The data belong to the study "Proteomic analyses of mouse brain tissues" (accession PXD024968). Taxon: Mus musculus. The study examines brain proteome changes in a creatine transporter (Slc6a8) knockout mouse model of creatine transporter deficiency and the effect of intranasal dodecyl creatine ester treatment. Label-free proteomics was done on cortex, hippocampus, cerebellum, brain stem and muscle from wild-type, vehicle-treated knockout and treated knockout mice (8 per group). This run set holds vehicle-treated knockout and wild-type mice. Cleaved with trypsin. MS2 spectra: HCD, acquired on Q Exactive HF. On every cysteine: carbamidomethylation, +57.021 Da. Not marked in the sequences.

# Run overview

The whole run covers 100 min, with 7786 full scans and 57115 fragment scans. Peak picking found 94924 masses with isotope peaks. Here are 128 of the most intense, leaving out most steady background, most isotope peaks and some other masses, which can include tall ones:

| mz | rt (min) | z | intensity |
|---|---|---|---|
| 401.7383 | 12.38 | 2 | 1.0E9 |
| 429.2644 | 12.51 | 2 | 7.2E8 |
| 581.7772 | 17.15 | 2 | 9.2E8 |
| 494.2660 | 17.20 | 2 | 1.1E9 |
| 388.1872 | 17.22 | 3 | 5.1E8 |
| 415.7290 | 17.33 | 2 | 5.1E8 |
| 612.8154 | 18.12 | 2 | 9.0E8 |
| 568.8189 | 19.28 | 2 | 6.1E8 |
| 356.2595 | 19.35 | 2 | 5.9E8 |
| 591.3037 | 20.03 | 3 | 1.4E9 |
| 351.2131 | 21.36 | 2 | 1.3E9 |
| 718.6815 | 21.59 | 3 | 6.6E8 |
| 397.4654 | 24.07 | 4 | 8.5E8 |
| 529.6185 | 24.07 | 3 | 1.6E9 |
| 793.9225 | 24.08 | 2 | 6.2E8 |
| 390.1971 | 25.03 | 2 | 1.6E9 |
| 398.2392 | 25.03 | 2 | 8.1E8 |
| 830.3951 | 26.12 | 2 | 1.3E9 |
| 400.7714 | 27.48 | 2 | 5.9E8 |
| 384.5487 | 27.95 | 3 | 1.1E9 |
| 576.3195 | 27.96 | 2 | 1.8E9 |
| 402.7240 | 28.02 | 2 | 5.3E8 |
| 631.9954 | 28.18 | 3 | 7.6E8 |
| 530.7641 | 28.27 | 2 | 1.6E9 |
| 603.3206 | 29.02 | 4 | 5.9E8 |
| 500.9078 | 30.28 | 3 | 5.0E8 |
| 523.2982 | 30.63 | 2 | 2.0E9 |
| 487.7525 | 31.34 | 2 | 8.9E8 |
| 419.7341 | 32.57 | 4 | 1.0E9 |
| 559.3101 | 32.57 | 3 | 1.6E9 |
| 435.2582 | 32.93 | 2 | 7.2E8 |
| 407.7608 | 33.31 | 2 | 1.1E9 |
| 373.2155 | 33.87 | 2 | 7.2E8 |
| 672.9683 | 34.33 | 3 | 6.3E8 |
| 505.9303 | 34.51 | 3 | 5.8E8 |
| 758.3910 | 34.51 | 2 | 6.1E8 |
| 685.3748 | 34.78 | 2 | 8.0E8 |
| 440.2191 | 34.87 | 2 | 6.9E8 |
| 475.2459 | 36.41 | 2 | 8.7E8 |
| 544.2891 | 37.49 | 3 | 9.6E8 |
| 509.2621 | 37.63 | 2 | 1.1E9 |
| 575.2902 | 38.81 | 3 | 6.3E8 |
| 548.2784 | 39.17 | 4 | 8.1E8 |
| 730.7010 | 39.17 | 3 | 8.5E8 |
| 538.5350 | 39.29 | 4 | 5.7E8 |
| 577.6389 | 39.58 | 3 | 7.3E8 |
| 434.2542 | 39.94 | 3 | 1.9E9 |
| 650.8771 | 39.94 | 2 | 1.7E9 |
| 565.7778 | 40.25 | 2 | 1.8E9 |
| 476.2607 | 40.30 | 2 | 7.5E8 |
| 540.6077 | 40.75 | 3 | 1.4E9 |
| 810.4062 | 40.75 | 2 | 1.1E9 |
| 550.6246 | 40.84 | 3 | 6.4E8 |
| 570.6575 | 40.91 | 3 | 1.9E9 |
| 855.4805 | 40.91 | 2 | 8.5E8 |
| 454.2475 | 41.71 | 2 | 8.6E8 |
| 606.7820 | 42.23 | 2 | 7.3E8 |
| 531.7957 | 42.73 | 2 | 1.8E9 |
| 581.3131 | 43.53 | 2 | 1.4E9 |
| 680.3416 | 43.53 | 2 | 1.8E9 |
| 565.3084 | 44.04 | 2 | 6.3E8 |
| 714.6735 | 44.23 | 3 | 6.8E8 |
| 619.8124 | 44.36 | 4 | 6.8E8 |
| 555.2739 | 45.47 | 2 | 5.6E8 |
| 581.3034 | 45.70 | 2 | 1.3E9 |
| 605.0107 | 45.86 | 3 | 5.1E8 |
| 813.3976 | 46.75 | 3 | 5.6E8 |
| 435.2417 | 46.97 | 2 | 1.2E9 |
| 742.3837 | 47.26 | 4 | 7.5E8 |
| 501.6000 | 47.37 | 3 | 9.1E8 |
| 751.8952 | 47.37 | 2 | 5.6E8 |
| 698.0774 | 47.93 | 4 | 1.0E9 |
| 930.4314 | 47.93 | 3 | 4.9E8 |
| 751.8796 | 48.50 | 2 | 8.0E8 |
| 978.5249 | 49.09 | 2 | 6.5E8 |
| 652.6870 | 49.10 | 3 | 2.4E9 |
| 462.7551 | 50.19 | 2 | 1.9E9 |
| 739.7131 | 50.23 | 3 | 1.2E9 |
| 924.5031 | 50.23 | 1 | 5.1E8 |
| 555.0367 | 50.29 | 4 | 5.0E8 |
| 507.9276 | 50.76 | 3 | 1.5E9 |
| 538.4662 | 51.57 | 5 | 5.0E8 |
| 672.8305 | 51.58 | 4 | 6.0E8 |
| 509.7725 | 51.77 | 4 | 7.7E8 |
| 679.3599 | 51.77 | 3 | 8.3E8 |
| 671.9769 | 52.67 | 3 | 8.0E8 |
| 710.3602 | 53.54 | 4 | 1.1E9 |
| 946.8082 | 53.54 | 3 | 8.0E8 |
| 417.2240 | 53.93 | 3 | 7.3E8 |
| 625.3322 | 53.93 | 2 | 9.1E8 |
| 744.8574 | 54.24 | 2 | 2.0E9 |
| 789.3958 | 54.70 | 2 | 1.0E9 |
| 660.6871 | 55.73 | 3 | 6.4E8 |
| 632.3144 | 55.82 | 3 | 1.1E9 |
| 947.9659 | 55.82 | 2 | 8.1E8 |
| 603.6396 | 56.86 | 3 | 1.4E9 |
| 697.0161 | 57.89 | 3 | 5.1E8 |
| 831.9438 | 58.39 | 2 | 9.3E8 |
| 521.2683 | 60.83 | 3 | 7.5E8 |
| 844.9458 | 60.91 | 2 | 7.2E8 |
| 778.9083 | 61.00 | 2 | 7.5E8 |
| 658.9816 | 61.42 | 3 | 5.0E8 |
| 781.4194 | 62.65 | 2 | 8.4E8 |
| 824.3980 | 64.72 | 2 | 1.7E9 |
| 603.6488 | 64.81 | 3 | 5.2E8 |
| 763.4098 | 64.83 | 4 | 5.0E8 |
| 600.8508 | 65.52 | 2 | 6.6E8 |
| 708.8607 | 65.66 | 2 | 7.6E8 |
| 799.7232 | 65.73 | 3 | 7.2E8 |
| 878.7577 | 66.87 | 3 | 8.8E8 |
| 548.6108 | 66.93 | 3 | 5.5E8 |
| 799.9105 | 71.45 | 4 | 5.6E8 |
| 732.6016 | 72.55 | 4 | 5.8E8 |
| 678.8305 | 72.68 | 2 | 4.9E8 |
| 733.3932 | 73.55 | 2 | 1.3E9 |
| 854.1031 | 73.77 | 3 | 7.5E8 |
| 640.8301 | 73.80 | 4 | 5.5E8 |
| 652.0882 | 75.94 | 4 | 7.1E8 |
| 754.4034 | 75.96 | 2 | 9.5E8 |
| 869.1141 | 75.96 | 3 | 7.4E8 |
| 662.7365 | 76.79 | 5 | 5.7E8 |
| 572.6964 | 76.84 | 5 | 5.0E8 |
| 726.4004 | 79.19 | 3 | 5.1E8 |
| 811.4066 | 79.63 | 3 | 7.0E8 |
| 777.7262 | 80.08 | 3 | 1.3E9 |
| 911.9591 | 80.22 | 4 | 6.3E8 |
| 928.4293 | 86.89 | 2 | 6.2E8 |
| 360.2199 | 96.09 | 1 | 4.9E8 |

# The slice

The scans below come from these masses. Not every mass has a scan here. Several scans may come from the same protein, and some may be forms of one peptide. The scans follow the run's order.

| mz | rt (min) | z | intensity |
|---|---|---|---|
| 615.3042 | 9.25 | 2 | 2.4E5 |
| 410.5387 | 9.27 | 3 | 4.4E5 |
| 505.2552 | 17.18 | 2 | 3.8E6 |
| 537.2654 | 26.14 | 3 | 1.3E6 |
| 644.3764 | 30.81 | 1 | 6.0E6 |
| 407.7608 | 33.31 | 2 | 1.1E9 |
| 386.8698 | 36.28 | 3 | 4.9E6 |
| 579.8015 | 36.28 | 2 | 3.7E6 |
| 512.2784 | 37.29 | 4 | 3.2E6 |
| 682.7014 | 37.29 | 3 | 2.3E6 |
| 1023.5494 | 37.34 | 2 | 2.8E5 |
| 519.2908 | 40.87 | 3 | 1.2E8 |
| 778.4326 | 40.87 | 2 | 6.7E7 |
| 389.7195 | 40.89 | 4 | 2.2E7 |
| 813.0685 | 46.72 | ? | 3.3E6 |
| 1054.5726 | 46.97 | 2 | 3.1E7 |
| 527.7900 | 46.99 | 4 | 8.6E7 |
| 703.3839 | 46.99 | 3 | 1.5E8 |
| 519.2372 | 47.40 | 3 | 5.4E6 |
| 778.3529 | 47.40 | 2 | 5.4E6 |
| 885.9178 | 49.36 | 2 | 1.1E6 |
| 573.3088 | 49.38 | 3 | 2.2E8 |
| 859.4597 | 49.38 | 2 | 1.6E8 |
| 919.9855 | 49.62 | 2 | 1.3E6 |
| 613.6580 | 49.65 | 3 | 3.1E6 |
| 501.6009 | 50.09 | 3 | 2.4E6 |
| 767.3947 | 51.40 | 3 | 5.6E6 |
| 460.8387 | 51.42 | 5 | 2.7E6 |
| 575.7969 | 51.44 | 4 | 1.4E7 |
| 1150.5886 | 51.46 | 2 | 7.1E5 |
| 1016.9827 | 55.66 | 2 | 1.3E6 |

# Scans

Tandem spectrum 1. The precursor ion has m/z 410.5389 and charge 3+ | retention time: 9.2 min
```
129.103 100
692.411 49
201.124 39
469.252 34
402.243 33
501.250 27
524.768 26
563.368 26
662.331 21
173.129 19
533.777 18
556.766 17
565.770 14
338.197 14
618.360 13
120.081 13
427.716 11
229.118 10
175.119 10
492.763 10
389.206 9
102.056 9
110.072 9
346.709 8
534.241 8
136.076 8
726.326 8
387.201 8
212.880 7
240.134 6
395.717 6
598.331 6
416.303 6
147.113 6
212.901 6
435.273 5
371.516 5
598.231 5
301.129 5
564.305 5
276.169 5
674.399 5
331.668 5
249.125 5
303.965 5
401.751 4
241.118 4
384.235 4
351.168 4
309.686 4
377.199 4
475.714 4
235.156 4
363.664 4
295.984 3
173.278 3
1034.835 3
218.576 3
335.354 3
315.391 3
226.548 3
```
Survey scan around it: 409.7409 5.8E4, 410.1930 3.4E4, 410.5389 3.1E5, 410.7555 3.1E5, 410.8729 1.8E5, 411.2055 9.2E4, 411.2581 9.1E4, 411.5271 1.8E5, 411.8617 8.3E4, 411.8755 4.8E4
Leading candidate: VEFKKM(+15.99)M(+15.99)ER
Confidence: very high, 99%
Next best: none
Source protein: Myosin-4 (Myh4, Q5SX39)
Explained peaks:
- 201.124: a2+
- 469.252: y7-CH4SO++
- 501.250: y7++
- 662.331: y5-CH4SO+
- 556.766: y8-H2O++
- 565.770: y8++
- 120.081: imm. F
- 427.716: y6++
- 229.118: b2+
- 175.119: y1+
- 389.206: prec-CH4SO+++
- 102.056: imm. E
- 726.326: y5+
- 387.201: y3-CH4SO+
- 395.717: y6-CH4SO++
- 598.231: y4+
- 331.668: y5-CH4SO++
- 363.664: y5++

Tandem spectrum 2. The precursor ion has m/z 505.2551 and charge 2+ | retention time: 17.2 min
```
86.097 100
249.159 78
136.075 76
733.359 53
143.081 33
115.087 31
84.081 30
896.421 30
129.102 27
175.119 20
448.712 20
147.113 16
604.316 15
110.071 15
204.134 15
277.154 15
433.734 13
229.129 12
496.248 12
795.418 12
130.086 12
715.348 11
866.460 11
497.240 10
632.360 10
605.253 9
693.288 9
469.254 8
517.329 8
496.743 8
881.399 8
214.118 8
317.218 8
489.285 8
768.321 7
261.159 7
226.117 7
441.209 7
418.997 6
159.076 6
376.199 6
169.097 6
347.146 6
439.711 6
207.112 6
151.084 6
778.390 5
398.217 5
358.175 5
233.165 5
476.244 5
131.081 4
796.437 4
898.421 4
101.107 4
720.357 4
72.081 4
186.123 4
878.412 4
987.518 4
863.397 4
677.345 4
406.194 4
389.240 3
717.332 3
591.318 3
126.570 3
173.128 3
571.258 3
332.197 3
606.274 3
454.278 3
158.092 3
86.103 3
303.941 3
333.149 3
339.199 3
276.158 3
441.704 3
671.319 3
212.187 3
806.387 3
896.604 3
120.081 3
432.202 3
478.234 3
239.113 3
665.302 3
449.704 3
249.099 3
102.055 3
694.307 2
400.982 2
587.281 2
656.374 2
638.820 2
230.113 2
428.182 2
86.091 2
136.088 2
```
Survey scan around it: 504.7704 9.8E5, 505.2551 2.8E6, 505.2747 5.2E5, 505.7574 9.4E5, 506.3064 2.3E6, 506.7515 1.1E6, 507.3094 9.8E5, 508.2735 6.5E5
Leading candidate: LYEQHLGK, carrying a sodium ion in place of a proton (+21.982 Da) at an undetermined site
Confidence: high, 90%
Next best: none
Source protein: Myosin-4 (Myh4, Q5SX39) (or a close relative)
Explained peaks:
- 86.097: imm. L/I
- 249.159: a2+
- 136.075: imm. Y
- 733.359: y6+
- 84.081: imm. K-NH3
- 896.421: y7+
- 129.102: y1-H2O+
- 448.712: y7++
- 147.113: y1+
- 110.071: imm. H
- 204.134: y2+
- 277.154: b2+
- 496.248: prec-H2O++
- 130.086: y1-NH3+
- 715.348: y6-H2O+
- 497.240: prec-NH3++ 13C
- 693.288: b5+
- 496.743: prec-NH3++
- 317.218: y3+
- 347.146: b5++
- 439.711: y7-H2O++
- 778.390: a6+
- 358.175: y6-H2O++
- 101.107: imm. K
- 186.123: y2-H2O+
- 878.412: y7-H2O+
- 863.397: b7+
- 454.278: y4+
- 806.387: b6+
- 432.202: b7++
- 665.302: a5+
- 428.182: b3+

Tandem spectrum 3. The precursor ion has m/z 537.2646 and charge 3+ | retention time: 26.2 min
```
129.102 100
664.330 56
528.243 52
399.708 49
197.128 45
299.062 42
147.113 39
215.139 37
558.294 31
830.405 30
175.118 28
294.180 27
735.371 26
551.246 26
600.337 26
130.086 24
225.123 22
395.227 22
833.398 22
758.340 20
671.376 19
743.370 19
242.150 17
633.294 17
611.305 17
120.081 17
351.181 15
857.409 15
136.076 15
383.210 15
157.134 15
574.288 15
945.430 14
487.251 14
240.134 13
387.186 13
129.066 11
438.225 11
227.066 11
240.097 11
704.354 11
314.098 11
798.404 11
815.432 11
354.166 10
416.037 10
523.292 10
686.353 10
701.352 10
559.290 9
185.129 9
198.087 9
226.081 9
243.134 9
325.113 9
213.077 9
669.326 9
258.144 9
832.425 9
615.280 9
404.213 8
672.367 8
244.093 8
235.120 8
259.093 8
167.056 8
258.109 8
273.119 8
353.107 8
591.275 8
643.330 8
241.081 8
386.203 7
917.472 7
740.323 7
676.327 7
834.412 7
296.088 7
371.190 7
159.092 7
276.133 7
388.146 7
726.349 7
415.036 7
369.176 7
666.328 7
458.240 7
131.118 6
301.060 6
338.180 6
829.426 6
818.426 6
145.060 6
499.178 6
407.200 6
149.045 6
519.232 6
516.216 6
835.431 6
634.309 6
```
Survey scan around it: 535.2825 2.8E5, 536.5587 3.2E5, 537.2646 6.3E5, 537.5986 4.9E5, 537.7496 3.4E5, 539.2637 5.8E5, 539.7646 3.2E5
Leading candidate: ELEEKM(+15.99)VALM(+15.99)QEK
Confidence: very high, 99%
Next best: none
Source protein: Myosin-4 (Myh4, Q5SX39) (or a close relative)
Explained peaks:
- 129.102: y1-H2O+
- 664.330: y5+
- 147.113: y1+
- 215.139: a2+
- 735.371: y6+
- 551.246: y4+
- 600.337: y5-CH4SO+
- 130.086: y1-NH3+
- 225.123: b2-H2O+
- 758.340: b6-H2O+
- 671.376: y6-CH4SO+
- 611.305: b5-H2O+
- 857.409: b7-H2O+
- 487.251: y4-CH4SO+
- 387.186: y3-NH3+
- 354.166: b3-H2O+
- 243.134: b2+
- 258.144: y2-H2O+
- 404.213: y3+
- 386.203: y3-H2O+
- 917.472: y8-CH4SO+
Probably co-isolated: QDSGQYTFK, 2+, precursor 537.25. Ions: b2+ 244.093, y2+ 294.180, b4+ 388.146, y3+ 395.227, y4+ 558.294, y5+ 686.353, y6+ 743.370, y7+ 830.405, y8+ 945.430

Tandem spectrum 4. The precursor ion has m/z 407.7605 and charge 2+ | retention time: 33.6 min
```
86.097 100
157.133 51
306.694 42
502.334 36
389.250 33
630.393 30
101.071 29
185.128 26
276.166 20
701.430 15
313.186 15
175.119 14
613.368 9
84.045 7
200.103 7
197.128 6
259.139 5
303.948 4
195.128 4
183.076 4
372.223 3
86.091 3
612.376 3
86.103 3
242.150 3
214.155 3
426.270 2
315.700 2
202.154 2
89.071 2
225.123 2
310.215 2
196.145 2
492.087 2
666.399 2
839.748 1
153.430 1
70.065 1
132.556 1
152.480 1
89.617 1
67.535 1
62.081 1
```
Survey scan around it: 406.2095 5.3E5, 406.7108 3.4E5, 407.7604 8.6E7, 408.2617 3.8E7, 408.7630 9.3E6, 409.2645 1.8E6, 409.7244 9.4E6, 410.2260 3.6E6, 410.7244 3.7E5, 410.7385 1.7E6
Leading candidate: LAQLITR
Confidence: low, 50%
Next best: LAQIITR (low, 50%)
I/L variants: identical fragment masses.
Source protein: Myosin-4 (Myh4, Q5SX39) (or a close relative)
Explained peaks under the best match:
- 86.097: imm. L/I
- 157.133: a2+
- 306.694: y5-H2O++
- 502.334: y4+
- 389.250: y3+
- 630.393: y5+
- 101.071: imm. Q
- 185.128: b2+
- 276.166: y2+
- 701.430: y6+
- 313.186: b3+
- 175.119: y1+
- 613.368: y5-NH3+
- 84.045: imm. Q-NH3
- 200.103: AQ internal
- 259.139: y2-NH3+
- 372.223: y3-NH3+
- 612.376: y5-H2O+
- 242.150: QL internal
- 214.155: QL-CO internal
- 426.270: b4+
- 315.700: y5++

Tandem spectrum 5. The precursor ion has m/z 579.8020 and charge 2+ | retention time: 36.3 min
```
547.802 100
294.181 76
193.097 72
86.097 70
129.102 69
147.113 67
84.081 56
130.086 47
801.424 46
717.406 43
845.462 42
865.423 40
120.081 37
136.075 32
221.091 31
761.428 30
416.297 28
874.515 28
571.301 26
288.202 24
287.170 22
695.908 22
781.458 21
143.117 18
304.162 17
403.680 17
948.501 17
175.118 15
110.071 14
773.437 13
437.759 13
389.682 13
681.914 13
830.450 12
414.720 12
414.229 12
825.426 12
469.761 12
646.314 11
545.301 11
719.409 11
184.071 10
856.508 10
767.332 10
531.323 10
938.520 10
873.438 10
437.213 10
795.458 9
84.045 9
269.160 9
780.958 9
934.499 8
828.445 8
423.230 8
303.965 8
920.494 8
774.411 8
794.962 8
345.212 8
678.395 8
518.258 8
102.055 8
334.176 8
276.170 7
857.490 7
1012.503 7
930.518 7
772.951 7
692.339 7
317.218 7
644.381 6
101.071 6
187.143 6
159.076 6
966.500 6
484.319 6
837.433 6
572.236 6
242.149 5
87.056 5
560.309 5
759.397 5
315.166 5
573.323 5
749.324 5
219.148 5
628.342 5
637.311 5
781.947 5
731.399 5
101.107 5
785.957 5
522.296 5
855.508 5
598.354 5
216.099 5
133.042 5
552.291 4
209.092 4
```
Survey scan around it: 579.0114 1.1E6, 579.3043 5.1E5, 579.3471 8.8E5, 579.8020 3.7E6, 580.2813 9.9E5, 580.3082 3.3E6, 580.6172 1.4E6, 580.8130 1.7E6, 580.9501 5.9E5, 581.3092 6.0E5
Leading candidate: GYLM(+15.99)RVEFK
Confidence: very high, 99%
Next best: none
Source protein: Myosin-4 (Myh4, Q5SX39)
Explained peaks:
- 547.802: prec-CH4SO++
- 294.181: y2+
- 193.097: a2+
- 86.097: imm. L/I
- 129.102: y1-H2O+
- 147.113: y1+
- 84.081: imm. K-NH3
- 130.086: y1-NH3+
- 801.424: b7-CH4SO+
- 865.423: b7+
- 120.081: imm. F
- 136.075: imm. Y
- 221.091: b2+
- 761.428: y6-CH4SO+
- 874.515: y7-CH4SO+
- 437.759: y7-CH4SO++
- 825.426: y6+
- 469.761: y7++
- 938.520: y7+
- 84.045: imm. E-H2O
- 423.230: y3+
- 920.494: y7-H2O+
- 678.395: y5+
- 102.055: imm. E
- 334.176: b3+
- 276.170: y2-H2O+
- 1012.503: b8+
- 837.433: a7+
- 637.311: b5+
- 101.107: imm. K
- 522.296: y4+
Probably co-isolated: HGEIESNVNLQVDER, 3+, precursor 580.28. Ions: y1+ 175.118, y2+ 304.162, b4+ 437.213, y4+ 518.258, y5+ 646.314, y6+ 759.397, b7+ 767.332, y7+ 873.438

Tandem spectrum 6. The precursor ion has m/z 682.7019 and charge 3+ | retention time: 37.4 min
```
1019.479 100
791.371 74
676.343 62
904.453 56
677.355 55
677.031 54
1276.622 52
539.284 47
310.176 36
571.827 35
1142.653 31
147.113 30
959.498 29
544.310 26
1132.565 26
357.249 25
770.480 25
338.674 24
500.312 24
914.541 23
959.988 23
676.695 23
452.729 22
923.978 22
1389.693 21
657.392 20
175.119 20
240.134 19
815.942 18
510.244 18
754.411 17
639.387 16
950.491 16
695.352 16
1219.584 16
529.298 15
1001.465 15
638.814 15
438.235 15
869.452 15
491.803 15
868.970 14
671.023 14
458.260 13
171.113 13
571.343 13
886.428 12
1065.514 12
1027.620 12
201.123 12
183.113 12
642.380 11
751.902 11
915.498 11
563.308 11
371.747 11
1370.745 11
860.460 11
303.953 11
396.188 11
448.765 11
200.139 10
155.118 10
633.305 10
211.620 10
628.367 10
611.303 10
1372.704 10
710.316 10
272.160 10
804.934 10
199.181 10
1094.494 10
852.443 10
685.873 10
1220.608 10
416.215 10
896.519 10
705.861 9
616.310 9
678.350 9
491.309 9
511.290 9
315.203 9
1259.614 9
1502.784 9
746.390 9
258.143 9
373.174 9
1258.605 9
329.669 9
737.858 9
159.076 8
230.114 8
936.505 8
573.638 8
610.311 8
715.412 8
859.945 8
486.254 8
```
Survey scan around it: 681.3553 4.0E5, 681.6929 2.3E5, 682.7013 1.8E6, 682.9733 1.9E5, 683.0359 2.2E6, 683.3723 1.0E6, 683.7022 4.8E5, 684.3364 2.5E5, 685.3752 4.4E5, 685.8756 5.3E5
Leading candidate: KASEKLLGSIDIDHTQYK
Confidence: very high, 99%
Next best: none
Source protein: Myosin-4 (Myh4, Q5SX39) (or a close relative)
Explained peaks:
- 1019.479: y8+
- 791.371: y6+
- 676.343: y5+
- 904.453: y7+
- 677.031: prec-NH3+++
- 1276.622: y11+
- 539.284: y4+
- 310.176: y2+
- 571.827: b11++
- 1142.653: b11+
- 147.113: y1+
- 959.498: y17++
- 544.310: b5+
- 1132.565: y9+
- 770.480: b7+
- 338.674: y5++
- 914.541: b9+
- 676.695: prec-H2O+++
- 452.729: y7++
- 923.978: y16++
- 1389.693: y12+
- 657.392: b6+
- 240.134: EK-H2O internal
- 815.942: y14++
- 510.244: y8++
- 754.411: b14++
- 639.387: b6-H2O+
- 950.491: b17++
- 695.352: y12++
- 1219.584: y10+
- 1001.465: y8-H2O+
- 638.814: y11++
- 438.235: y3+
- 868.970: b16++
- 458.260: SEKL internal
- 171.113: LG internal
- 1027.620: b10+
- 201.123: SI internal
- 183.113: b2-NH3+
- 751.902: y13++
- 563.308: b11-NH3++
- 1370.745: b13+
- 860.460: b16-NH3++
- 396.188: y6++
- 448.765: b9-H2O++
- 200.139: b2+
- 628.367: b12++
- 804.934: b15++
- 685.873: b13++
- 416.215: b4+
- 896.519: b9-H2O+
- 1259.614: y11-H2O+ 13C
- 1502.784: y13+
- 258.143: EK internal
- 373.174: GSID internal
- 1258.605: y11-H2O+
- 329.669: y5-H2O++
- 159.076: AS internal
- 230.114: TQ internal
- 610.311: y10++
- 859.945: b16-H2O++

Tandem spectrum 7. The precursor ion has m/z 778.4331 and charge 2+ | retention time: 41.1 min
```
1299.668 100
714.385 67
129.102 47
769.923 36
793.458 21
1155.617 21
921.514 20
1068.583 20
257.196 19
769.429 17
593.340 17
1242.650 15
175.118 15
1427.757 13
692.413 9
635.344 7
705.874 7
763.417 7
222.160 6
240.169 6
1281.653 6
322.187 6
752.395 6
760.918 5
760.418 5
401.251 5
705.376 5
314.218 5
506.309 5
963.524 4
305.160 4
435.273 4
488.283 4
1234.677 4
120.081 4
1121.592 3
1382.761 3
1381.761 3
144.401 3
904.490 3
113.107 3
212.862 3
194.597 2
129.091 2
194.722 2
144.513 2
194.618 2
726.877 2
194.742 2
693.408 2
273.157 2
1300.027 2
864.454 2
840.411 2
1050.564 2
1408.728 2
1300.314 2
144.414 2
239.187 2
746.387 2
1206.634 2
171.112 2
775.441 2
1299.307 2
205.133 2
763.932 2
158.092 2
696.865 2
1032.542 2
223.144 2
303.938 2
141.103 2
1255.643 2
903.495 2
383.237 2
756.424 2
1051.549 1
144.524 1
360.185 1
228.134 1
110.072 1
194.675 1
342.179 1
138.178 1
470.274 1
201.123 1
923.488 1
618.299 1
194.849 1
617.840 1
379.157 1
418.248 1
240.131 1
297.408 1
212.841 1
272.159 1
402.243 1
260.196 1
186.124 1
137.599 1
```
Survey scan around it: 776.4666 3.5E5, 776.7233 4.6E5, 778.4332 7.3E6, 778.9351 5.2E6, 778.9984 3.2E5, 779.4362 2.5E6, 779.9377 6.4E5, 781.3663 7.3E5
Leading candidate: KKGSSFQTVSALFR
Confidence: very high, 99%
Next best: none
Source protein: Myosin-4 (Myh4, Q5SX39) (or a close relative)
Explained peaks:
- 1299.668: y12+
- 714.385: y13++
- 769.923: prec-NH3++
- 793.458: y7+
- 1155.617: y10+
- 921.514: y8+
- 1068.583: y9+
- 257.196: b2+
- 769.429: prec-H2O++
- 593.340: y5+
- 1242.650: y11+
- 175.118: y1+
- 1427.757: y13+
- 692.413: y6+
- 635.344: b6+
- 705.874: y13-NH3++
- 763.417: b7+
- 240.169: b2-NH3+
- 1281.653: y12-H2O+
- 322.187: y2+
- 401.251: b4+
- 705.376: y13-H2O++
- 314.218: b3+
- 506.309: y4+
- 963.524: b9+
- 305.160: y2-NH3+
- 435.273: y3+
- 488.283: b5+
- 1234.677: b12+
- 120.081: imm. F
- 1121.592: b11+
- 1382.761: b13+ 13C
- 1381.761: b13+
- 904.490: y8-NH3+
- 273.157: KGS internal
- 864.454: b8+
- 1050.564: b10+
- 239.187: b2-H2O+
- 746.387: b7-NH3+
- 775.441: y7-H2O+
- 158.092: y1-NH3+
- 1032.542: b10-H2O+
- 903.495: y8-H2O+
- 383.237: b4-H2O+
- 1051.549: y9-NH3+
- 360.185: KGSS internal
- 470.274: b5-H2O+
- 201.123: TV internal
- 617.840: b12++
- 418.248: y3-NH3+
- 272.159: SAL internal
- 186.124: KG internal

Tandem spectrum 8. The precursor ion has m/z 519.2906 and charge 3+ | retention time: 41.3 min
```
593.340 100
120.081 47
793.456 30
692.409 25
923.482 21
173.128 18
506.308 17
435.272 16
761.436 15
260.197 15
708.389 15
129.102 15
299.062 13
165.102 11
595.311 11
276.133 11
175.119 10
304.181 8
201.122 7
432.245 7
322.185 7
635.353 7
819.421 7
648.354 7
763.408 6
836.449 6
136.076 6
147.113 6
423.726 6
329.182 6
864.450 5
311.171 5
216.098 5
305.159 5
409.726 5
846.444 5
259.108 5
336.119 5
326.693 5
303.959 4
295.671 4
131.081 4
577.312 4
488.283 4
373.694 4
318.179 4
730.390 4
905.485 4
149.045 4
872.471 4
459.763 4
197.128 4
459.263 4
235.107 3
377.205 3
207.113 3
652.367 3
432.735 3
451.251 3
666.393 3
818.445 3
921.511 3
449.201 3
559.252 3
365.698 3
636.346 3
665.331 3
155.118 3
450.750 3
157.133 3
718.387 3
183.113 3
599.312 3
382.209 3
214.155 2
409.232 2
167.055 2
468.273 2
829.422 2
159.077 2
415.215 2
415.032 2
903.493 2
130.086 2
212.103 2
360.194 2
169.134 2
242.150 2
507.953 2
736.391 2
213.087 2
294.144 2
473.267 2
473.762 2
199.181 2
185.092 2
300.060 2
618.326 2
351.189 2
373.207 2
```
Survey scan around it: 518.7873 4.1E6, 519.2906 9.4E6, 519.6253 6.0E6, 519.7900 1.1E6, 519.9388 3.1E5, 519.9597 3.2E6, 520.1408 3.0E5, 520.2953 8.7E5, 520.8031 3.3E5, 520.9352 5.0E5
Same neutral mass as scan 7, at another charge and at about the same time. Shared peaks include scan 7's y1+, y2+, y3+, y4+, y5+, y6+, y7+ and y8+.
Leading candidate: KKGSSFQTVSALFR
Confidence: very high, 99%
Next best: none
Source protein: Myosin-4 (Myh4, Q5SX39) (or a close relative)
Explained peaks:
- 593.340: y5+
- 120.081: imm. F
- 793.456: y7+
- 692.409: y6+
- 506.308: y4+
- 435.272: y3+
- 129.102: b2++
- 276.133: FQ internal
- 175.119: y1+
- 322.185: y2+
- 635.353: b6+
- 763.408: b7+
- 423.726: b8-H2O++
- 864.450: b8+
- 305.159: y2-NH3+
- 846.444: b8-H2O+
- 131.081: SA-CO internal
- 488.283: b5+
- 373.694: b7-NH3++
- 318.179: b6++
- 235.107: SF internal
- 207.113: SF-CO internal
- 432.735: b8++
- 921.511: y8+
- 382.209: b7++
- 159.077: SA internal
- 618.326: b6-NH3+
- 373.207: b7-H2O++
Probably co-isolated: ISQLYGDLK, 2+, precursor 518.79. Ions: y1+ 147.113, b2+ 201.122, y2+ 260.197, b3+ 329.182, y4+ 432.245, y5+ 595.311, y6+ 708.389, y7+ 836.449, y8+ 923.482

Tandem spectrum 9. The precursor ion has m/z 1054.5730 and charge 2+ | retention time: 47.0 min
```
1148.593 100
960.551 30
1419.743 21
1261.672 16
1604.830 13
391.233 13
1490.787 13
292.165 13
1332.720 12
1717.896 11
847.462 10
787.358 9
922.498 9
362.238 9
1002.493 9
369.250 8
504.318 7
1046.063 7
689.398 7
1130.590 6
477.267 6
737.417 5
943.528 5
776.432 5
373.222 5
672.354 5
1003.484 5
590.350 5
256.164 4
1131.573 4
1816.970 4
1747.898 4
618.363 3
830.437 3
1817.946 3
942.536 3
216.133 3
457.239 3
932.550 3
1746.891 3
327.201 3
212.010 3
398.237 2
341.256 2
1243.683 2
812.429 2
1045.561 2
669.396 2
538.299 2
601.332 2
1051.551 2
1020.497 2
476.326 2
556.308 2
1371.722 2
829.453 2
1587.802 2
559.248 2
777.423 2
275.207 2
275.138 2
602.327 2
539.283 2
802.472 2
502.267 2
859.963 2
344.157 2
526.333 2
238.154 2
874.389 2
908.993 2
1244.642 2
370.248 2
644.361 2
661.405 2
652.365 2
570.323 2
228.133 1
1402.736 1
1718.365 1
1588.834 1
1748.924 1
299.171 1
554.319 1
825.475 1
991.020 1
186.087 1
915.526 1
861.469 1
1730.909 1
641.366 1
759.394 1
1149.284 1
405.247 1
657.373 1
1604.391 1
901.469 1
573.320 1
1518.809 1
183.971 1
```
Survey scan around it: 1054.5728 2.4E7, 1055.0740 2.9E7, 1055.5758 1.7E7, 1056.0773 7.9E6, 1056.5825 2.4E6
Leading candidate: YKVLNASAIPEGQFIDSKK
Confidence: very high, 99%
Next best: none
Source protein: Myosin-4 (Myh4, Q5SX39) (or a close relative)
Explained peaks:
- 1148.593: y10+
- 960.551: b9+
- 1419.743: y13+
- 1261.672: y11+
- 1604.830: y15+
- 391.233: b3+
- 1490.787: y14+
- 292.165: b2+
- 1332.720: y12+
- 1717.896: y16+
- 847.462: b8+
- 922.498: y8+
- 362.238: y3+
- 504.318: b4+
- 1046.063: prec-NH3++
- 689.398: b6+
- 1130.590: y10-H2O+
- 477.267: y4+
- 737.417: y6+
- 943.528: b9-NH3+
- 776.432: b7+
- 373.222: b3-H2O+
- 590.350: y5+
- 1131.573: y10-NH3+
- 1816.970: y17+
- 1747.898: b16+ 13C
- 618.363: b5+
- 830.437: b8-NH3+
- 942.536: b9-H2O+
- 216.133: SK internal
- 932.550: a9+
- 1746.891: b16+
- 327.201: VLN internal
- 398.237: VLNA internal
- 341.256: KVL internal
- 1243.683: b12+
- 1045.561: prec-H2O++
- 601.332: b5-NH3+
- 1051.551: y9+
- 476.326: a4+
- 1371.722: b13+
- 829.453: b8-H2O+
- 1587.802: y15-NH3+
- 559.248: PEGQF internal
- 275.207: y2+
- 275.138: b2-NH3+
- 344.157: NASA internal
- 908.993: y17++
- 1244.642: y11-NH3+
- 661.405: a6+
- 228.133: LN internal
- 1402.736: y13-NH3+
- 299.171: LNA internal
- 186.087: NA internal
- 759.394: b7-NH3+
- 573.320: y5-NH3+
- 1518.809: b14+

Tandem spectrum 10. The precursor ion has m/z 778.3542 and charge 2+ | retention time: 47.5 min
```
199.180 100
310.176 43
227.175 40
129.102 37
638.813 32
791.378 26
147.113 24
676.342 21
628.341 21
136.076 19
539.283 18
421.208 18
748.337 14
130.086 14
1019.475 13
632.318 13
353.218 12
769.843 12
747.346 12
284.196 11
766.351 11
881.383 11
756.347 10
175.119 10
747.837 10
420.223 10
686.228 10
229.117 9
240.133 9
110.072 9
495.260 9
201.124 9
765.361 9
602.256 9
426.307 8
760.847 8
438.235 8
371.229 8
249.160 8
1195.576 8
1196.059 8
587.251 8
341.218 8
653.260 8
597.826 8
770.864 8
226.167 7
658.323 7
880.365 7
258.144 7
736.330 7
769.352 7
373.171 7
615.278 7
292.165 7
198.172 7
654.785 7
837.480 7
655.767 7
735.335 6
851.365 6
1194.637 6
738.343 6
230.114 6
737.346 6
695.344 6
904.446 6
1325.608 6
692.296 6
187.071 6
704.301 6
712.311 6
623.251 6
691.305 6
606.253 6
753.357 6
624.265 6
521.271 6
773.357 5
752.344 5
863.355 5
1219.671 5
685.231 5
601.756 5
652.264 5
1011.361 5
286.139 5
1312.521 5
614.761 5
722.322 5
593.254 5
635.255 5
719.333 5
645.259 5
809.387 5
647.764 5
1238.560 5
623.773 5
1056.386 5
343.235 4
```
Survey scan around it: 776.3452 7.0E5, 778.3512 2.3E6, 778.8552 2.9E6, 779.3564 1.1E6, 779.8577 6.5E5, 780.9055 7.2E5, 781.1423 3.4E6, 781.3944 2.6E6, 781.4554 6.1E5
Against scan 6, the neutral mass is about 490.39 Da lighter. Shared peaks include scan 6's y1+, y2+, y3+, y4+, y5+, y6+ and y7+. Shifted by that mass, divided by the ion's charge: scan 6's b13+ to 880.365 (b8+ here), b16++ to 623.773 (b11++ here).
Leading candidate: LLGSIDIDHTQYK with an iron(III) ion in place of three protons (+52.911 Da) (unlocalised)
Confidence: high, 90%
Next best: none
Source protein: Myosin-4 (Myh4, Q5SX39) (or a close relative)
Explained peaks:
- 199.180: a2+
- 310.176: y2+
- 227.175: b2+
- 129.102: y1-H2O+
- 791.378: y6+
- 147.113: y1+
- 676.342: y5+
- 136.076: imm. Y
- 539.283: y4+
- 421.208: y3-NH3+
- 130.086: y1-NH3+
- 353.218: b4-H2O+
- 769.843: prec-NH3++
- 284.196: b3+
- 420.223: y3-H2O+
- 229.117: ID internal
- 240.133: LGS-H2O internal
- 110.072: imm. H
- 201.124: SI internal
- 438.235: y3+
- 371.229: b4+
- 658.323: y5-H2O+
- 880.365: b8+
- 258.144: LGS internal
- 769.352: prec-H2O++
- 292.165: y2-H2O+
- 230.114: TQ internal
- 904.446: y7+
- 521.271: y4-H2O+
- 773.357: y6-H2O+
- 1312.521: y11-NH3+
- 614.761: b11-H2O++
- 623.773: b11++
- 343.235: a4+

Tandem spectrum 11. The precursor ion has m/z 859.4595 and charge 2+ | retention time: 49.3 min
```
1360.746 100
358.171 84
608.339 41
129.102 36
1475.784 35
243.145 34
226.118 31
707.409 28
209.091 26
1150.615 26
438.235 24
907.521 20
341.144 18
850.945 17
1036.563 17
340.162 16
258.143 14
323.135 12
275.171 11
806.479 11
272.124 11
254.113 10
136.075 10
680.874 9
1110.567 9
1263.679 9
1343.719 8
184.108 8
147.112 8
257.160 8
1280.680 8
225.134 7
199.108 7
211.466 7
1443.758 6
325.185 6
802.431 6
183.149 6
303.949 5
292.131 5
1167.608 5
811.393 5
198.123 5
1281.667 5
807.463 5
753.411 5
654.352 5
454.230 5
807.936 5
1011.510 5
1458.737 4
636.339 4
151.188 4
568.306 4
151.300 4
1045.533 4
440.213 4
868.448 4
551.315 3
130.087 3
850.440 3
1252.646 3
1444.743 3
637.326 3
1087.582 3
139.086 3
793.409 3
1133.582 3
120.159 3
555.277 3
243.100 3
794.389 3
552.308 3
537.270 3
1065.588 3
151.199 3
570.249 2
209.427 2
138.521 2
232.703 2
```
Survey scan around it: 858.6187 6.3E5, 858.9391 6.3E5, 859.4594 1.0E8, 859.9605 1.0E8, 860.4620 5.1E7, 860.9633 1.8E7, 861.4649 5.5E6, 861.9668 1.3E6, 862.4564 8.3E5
Leading candidate: NKDPLNETVVGLYQK
Confidence: very high, 99%
Next best: none
Source protein: Myosin-4 (Myh4, Q5SX39) (or a close relative)
Explained peaks:
- 1360.746: y12+
- 358.171: b3+
- 608.339: y5+
- 129.102: y1-H2O+
- 1475.784: y13+
- 243.145: b2+
- 226.118: b2-NH3+
- 707.409: y6+
- 1150.615: y10+
- 438.235: y3+
- 907.521: y8+
- 341.144: b3-NH3+
- 850.945: prec-NH3++
- 1036.563: y9+
- 340.162: b3-H2O+
- 258.143: y2-NH3+
- 275.171: y2+
- 806.479: y7+
- 136.075: imm. Y
- 680.874: y12++
- 1110.567: b10+
- 1263.679: y11+
- 1343.719: y12-NH3+
- 147.112: y1+
- 257.160: y2-H2O+
- 1280.680: b12+
- 225.134: b2-H2O+
- 1443.758: b13+
- 325.185: PLN internal
- 802.431: y14++
- 292.131: YQ internal
- 1167.608: b11+
- 811.393: b7+
- 454.230: PLNE internal
- 1011.510: b9+
- 1458.737: y13-NH3+
- 568.306: b5+
- 440.213: DPLN internal
- 551.315: y4+
- 130.087: y1-NH3+
- 1133.582: y10-NH3+
- 555.277: PLNET internal

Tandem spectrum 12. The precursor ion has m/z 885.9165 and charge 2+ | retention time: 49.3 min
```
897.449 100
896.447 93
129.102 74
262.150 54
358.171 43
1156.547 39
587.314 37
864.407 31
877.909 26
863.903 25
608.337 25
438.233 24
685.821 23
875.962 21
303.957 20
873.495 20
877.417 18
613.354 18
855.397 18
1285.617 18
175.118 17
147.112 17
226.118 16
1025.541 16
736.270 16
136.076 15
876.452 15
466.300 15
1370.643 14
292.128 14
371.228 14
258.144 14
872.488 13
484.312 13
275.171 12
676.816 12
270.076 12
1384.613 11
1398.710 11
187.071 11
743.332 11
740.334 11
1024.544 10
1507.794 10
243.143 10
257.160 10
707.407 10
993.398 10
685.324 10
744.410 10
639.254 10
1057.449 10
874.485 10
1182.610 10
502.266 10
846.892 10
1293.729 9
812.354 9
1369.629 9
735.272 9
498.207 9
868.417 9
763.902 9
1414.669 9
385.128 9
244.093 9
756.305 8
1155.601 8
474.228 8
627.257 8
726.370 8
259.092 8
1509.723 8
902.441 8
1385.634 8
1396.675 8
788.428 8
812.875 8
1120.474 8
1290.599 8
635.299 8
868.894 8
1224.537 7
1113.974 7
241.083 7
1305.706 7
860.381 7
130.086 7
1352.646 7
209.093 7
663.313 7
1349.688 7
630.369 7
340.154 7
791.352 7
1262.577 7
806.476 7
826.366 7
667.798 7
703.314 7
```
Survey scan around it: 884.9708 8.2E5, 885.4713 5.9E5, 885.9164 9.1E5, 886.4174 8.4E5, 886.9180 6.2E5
Leading candidate: NKDPLNETVVGLYQK, carrying an iron(III) ion in place of three protons (+52.911 Da) at an undetermined site
Confidence: low, 40%
Next best: none
Source protein: Myosin-4 (Myh4, Q5SX39) (or a close relative), if the peptide is right
Explained peaks:
- 129.102: y1-H2O+
- 608.337: y5+
- 438.233: y3+
- 877.417: prec-NH3++
- 147.112: y1+
- 226.118: b2-NH3+
- 136.076: imm. Y
- 258.144: y2-NH3+
- 275.171: y2+
- 740.334: b13-NH3++
- 243.143: b2+
- 257.160: y2-H2O+
- 707.407: y6+
- 735.272: b6+
- 812.875: b14++
- 130.086: y1-NH3+
- 806.476: y7+

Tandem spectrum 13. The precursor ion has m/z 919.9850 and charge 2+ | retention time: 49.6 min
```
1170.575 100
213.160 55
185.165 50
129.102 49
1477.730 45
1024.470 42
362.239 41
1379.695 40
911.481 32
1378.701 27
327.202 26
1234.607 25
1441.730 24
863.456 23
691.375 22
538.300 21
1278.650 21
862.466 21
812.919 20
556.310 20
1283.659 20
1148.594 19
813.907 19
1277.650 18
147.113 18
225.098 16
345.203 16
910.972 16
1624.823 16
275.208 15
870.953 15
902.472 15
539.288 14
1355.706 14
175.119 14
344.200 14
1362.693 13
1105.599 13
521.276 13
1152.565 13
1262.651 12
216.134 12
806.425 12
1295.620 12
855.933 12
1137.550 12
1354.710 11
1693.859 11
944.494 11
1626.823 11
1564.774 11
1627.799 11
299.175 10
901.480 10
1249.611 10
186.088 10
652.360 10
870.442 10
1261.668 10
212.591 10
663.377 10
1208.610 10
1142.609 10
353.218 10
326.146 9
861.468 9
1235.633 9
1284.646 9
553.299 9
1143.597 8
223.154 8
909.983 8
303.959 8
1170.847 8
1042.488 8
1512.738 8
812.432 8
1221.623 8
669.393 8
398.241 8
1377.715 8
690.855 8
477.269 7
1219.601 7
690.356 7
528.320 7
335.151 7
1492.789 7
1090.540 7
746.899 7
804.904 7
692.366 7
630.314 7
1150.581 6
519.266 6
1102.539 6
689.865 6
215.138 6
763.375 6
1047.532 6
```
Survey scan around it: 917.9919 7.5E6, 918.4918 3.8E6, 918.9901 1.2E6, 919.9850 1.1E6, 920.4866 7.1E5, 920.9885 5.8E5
Compared with scan 9, this peptide measures about 269.18 Da lighter. Recurring here: that scan's y2+, y3+ and y4+. Shifted by that mass: that scan's b13+ to 1102.539 (b11+ here), b14+ to 1249.611 (b12+ here), b16+ to 1477.730 (b14+ here).
Leading candidate: VLNASAIPEGQFIDSKK with a sodium ion in place of a proton (+21.982 Da); the site is not settled
Confidence: high, 90%
Next best: none
Source protein: Myosin-4 (Myh4, Q5SX39) (or a close relative)
Explained peaks:
- 1170.575: y10+
- 213.160: b2+
- 185.165: a2+
- 129.102: y1-H2O+
- 1477.730: b14+
- 362.239: y3+
- 911.481: prec-NH3++
- 327.202: b3+
- 1441.730: y13+
- 538.300: b6-H2O+
- 556.310: b6+
- 1283.659: y11+
- 813.907: y15++
- 147.113: y1+
- 910.972: prec-H2O++
- 275.208: y2+
- 539.288: b6-NH3+
- 1355.706: y12+ 13C
- 1362.693: b13+
- 1152.565: y10-H2O+
- 216.134: SK internal
- 1354.710: y12+
- 1626.823: y15+
- 1564.774: b15+
- 1249.611: b12+
- 186.088: NA internal
- 652.360: b7-NH3+
- 870.442: y16++
- 1221.623: a12+
- 669.393: b7+
- 398.241: b4+
- 477.269: y4+
- 804.904: y15-H2O++
- 1102.539: b11+

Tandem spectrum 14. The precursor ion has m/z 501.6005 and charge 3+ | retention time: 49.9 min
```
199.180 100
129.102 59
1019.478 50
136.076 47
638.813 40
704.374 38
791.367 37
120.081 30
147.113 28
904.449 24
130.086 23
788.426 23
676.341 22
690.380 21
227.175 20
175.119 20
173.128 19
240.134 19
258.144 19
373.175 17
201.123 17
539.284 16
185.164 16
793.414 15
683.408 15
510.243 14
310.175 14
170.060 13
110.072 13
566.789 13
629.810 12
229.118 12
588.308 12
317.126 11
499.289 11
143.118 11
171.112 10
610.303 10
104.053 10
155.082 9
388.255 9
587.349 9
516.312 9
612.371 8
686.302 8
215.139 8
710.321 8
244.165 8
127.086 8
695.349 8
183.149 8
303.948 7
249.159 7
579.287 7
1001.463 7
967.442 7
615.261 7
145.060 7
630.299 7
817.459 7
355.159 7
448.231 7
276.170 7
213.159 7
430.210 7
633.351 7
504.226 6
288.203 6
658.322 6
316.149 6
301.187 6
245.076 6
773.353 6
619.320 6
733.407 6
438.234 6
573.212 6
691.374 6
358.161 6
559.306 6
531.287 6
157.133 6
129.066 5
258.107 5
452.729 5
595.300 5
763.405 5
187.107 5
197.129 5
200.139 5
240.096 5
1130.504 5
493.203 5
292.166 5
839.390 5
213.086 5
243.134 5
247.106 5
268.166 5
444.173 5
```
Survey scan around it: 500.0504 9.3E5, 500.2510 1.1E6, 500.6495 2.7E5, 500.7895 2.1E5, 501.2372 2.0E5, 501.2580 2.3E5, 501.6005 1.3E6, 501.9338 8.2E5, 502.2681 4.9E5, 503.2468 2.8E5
Against scan 10, the neutral mass is about 52.91 Da lighter. Shared peaks include that scan's b2+, y1+, y2+, y3+, y4+, y5+, y6+ and y7+.
Leading candidate: LLGSIDIDHTQYK
Confidence: very high, 99%
Next best: none
Source protein: Myosin-4 (Myh4, Q5SX39) (or a close relative)
Explained peaks:
- 199.180: a2+
- 129.102: y1-H2O+
- 1019.478: y8+
- 136.076: imm. Y
- 638.813: y11++
- 791.367: y6+
- 147.113: y1+
- 904.449: y7+
- 130.086: y1-NH3+
- 676.341: y5+
- 227.175: b2+
- 173.128: SI-CO internal
- 240.134: LGS-H2O internal
- 258.144: LGS internal
- 201.123: SI internal
- 539.284: y4+
- 510.243: y8++
- 310.175: y2+
- 110.072: imm. H
- 566.789: y9++
- 629.810: y11-H2O++
- 229.118: ID internal
- 588.308: b11-H2O++
- 143.118: LG-CO internal
- 171.112: LG internal
- 610.303: y10++
- 695.349: y12++
- 1001.463: y8-H2O+
- 145.060: GS internal
- 630.299: y11-NH3++
- 316.149: SID internal
- 773.353: y6-H2O+
- 438.234: y3+
- 452.729: y7++
- 292.166: y2-H2O+

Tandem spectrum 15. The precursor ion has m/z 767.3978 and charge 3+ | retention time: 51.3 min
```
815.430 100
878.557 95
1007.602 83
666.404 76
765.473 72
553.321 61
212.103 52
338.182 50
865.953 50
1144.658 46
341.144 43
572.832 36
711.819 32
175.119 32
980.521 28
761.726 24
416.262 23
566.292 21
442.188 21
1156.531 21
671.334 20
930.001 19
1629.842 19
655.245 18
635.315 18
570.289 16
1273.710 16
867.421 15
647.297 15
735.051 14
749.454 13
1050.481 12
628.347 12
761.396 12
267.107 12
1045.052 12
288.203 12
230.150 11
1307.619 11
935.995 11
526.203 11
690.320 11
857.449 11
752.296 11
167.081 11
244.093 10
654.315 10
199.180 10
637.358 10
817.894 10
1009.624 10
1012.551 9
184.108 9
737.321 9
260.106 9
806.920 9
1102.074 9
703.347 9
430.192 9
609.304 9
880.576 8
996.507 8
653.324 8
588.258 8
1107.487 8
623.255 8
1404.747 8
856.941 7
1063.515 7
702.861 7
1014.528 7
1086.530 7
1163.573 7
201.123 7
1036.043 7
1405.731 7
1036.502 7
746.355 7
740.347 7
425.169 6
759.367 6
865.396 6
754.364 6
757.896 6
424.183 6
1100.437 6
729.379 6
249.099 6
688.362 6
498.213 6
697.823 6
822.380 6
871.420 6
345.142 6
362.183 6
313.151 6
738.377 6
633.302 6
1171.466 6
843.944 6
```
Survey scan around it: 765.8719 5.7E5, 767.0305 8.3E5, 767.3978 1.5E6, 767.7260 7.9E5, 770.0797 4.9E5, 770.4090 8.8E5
Leading candidate: PNETKTPGAMEHELVLHQLR
Confidence: very high, 99%
Next best: none
Source protein: Myosin-4 (Myh4, Q5SX39) (or a close relative)
Explained peaks:
- 815.430: y14++
- 878.557: y7+
- 1007.602: y8+
- 666.404: y5+
- 765.473: y6+
- 553.321: y4+
- 212.103: b2+
- 865.953: y15++
- 1144.658: y9+
- 341.144: b3+
- 572.832: y9++
- 711.819: b13++
- 175.119: y1+
- 980.521: y17++
- 761.726: prec-NH3+++
- 416.262: y3+
- 442.188: b4+
- 1156.531: b11+
- 671.334: b6+
- 930.001: y16++
- 1629.842: y14+
- 570.289: b5+
- 1273.710: y10+
- 647.297: b12++
- 735.051: y19+++
- 628.347: y10-H2O++
- 761.396: prec-H2O+++
- 267.107: EH internal
- 1045.052: y18++
- 288.203: y2+
- 230.150: TK internal
- 857.449: y15-NH3++
- 244.093: NE internal
- 654.315: b6-NH3+
- 637.358: y10++
- 817.894: b15++
- 184.108: a2+
- 260.106: GAM internal
- 806.920: y14-NH3++
- 1102.074: y19++
- 653.324: b6-H2O+
- 1404.747: y11+
- 856.941: y15-H2O++
- 1036.043: y18-H2O++
- 425.169: b4-NH3+
- 757.896: y13-H2O++
- 424.183: b4-H2O+
- 729.379: y12-H2O++
- 249.099: EH-H2O internal
- 345.142: NET internal
- 313.151: a3+

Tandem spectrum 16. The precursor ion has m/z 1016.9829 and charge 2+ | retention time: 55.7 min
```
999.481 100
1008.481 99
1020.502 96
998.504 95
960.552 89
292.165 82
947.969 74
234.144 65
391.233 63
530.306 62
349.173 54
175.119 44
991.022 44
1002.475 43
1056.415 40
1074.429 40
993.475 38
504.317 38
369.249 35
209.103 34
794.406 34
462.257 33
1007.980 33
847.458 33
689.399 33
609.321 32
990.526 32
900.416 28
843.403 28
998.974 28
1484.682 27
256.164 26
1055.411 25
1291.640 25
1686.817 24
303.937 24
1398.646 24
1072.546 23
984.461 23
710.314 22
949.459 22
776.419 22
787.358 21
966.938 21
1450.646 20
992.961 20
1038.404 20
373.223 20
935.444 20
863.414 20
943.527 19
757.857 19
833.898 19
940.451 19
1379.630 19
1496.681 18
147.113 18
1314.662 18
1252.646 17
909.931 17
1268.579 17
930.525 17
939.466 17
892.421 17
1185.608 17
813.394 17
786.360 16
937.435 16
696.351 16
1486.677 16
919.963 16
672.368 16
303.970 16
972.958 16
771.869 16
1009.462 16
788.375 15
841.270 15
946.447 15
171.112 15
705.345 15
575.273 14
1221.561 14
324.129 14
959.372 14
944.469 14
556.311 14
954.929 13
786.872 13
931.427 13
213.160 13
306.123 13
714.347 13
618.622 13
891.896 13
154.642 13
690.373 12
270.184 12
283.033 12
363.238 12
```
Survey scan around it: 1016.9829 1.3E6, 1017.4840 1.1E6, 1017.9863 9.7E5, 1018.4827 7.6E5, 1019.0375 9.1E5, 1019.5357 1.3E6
Against scan 9, the neutral mass is about 75.18 Da lighter. Shared peaks include scan 9's b2+, b3+, b4+, b6+, b7+, b8+ and b9+.
Leading candidate: YKVLNASAIPEGQFIDSK, carrying an iron(III) ion in place of three protons (+52.911 Da) at an undetermined site
Confidence: high, 90%
Next best: none
Source protein: Myosin-4 (Myh4, Q5SX39) (or a close relative)
Explained peaks:
- 1008.481: prec-NH3++
- 960.552: b9+
- 292.165: b2+
- 234.144: y2+
- 391.233: b3+
- 349.173: y3+
- 504.317: b4+
- 794.406: y7+
- 462.257: y4+
- 1007.980: prec-H2O++
- 847.458: b8+
- 689.399: b6+
- 609.321: y5+
- 900.416: b16++
- 1055.411: y9-H2O+
- 776.419: b7+
- 373.223: b3-H2O+
- 935.444: y17++
- 943.527: b9-NH3+
- 833.898: b15-H2O++
- 147.113: y1+
- 786.360: b14++
- 672.368: b6-NH3+
- 1221.561: b11-H2O+
- 891.896: b16-NH3++
- 363.238: a3+

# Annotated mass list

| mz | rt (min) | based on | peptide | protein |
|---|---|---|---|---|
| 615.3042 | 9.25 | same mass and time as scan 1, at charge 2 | VEFKKM(+15.99)M(+15.99)ER | Myh4 |
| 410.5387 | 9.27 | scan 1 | VEFKKM(+15.99)M(+15.99)ER | Myh4 |
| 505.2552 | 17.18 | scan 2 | LYEQHLGK, carrying a sodium ion in place of a proton (+21.982 Da) at an undetermined site | Myh4 (or a close relative) |
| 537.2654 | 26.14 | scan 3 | ELEEKM(+15.99)VALM(+15.99)QEK | Myh4 (or a close relative) |
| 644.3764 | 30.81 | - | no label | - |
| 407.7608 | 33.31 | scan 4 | LAQLITR (I or L uncertain) | Myh4 (or a close relative) |
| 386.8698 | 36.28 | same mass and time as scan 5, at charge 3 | GYLM(+15.99)RVEFK | Myh4 |
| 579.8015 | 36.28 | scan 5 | GYLM(+15.99)RVEFK | Myh4 |
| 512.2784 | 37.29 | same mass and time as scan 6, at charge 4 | KASEKLLGSIDIDHTQYK | Myh4 (or a close relative) |
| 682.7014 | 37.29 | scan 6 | KASEKLLGSIDIDHTQYK | Myh4 (or a close relative) |
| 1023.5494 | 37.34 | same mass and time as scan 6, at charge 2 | KASEKLLGSIDIDHTQYK | Myh4 (or a close relative) |
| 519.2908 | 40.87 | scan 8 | KKGSSFQTVSALFR | Myh4 (or a close relative) |
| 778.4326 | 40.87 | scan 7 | KKGSSFQTVSALFR | Myh4 (or a close relative) |
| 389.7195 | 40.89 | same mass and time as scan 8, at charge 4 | KKGSSFQTVSALFR | Myh4 (or a close relative) |
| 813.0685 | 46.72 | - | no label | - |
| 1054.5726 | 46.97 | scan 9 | YKVLNASAIPEGQFIDSKK | Myh4 (or a close relative) |
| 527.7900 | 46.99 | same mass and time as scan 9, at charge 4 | YKVLNASAIPEGQFIDSKK | Myh4 (or a close relative) |
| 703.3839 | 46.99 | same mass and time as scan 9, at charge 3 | YKVLNASAIPEGQFIDSKK | Myh4 (or a close relative) |
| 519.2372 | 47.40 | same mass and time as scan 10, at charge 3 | LLGSIDIDHTQYK with an iron(III) ion in place of three protons (+52.911 Da); the site is not settled | Myh4 (or a close relative) |
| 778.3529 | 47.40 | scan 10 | LLGSIDIDHTQYK with an iron(III) ion in place of three protons (+52.911 Da); the site is not settled | Myh4 (or a close relative) |
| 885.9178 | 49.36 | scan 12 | NKDPLNETVVGLYQK plus an iron(III) ion in place of three protons (+52.911 Da), site not determined (only a guess) | Myh4 (or a close relative), if the peptide is right |
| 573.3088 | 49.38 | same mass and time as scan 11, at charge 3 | NKDPLNETVVGLYQK | Myh4 (or a close relative) |
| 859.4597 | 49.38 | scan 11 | NKDPLNETVVGLYQK | Myh4 (or a close relative) |
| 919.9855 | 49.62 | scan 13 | VLNASAIPEGQFIDSKK + a sodium ion in place of a proton (+21.982 Da) (site open) | Myh4 (or a close relative) |
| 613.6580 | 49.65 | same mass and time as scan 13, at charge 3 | VLNASAIPEGQFIDSKK plus a sodium ion in place of a proton (+21.982 Da), site not determined | Myh4 (or a close relative) |
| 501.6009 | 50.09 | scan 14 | LLGSIDIDHTQYK | Myh4 (or a close relative) |
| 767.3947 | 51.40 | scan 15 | PNETKTPGAMEHELVLHQLR | Myh4 (or a close relative) |
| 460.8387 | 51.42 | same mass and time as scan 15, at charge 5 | PNETKTPGAMEHELVLHQLR | Myh4 (or a close relative) |
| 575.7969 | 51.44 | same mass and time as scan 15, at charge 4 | PNETKTPGAMEHELVLHQLR | Myh4 (or a close relative) |
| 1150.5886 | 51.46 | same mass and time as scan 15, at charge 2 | PNETKTPGAMEHELVLHQLR | Myh4 (or a close relative) |
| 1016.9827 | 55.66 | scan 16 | YKVLNASAIPEGQFIDSK with an iron(III) ion in place of three protons (+52.911 Da); the site is not settled | Myh4 (or a close relative) |

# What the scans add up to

- Scans 1, 2, 3, 4, 5, 6, 7, 8, 9, 10, 11, 13, 14, 15 and 16: 13 peptides of Myosin-4 (Myh4, Q5SX39). These scans cover residues 555-562, 600-614, 643-656, 679-698, 726-761, 785-791, 798-811 and 876-888 of its 1939 residues. 11 of the peptides could also come from a close relative. Scan 12 may belong here too.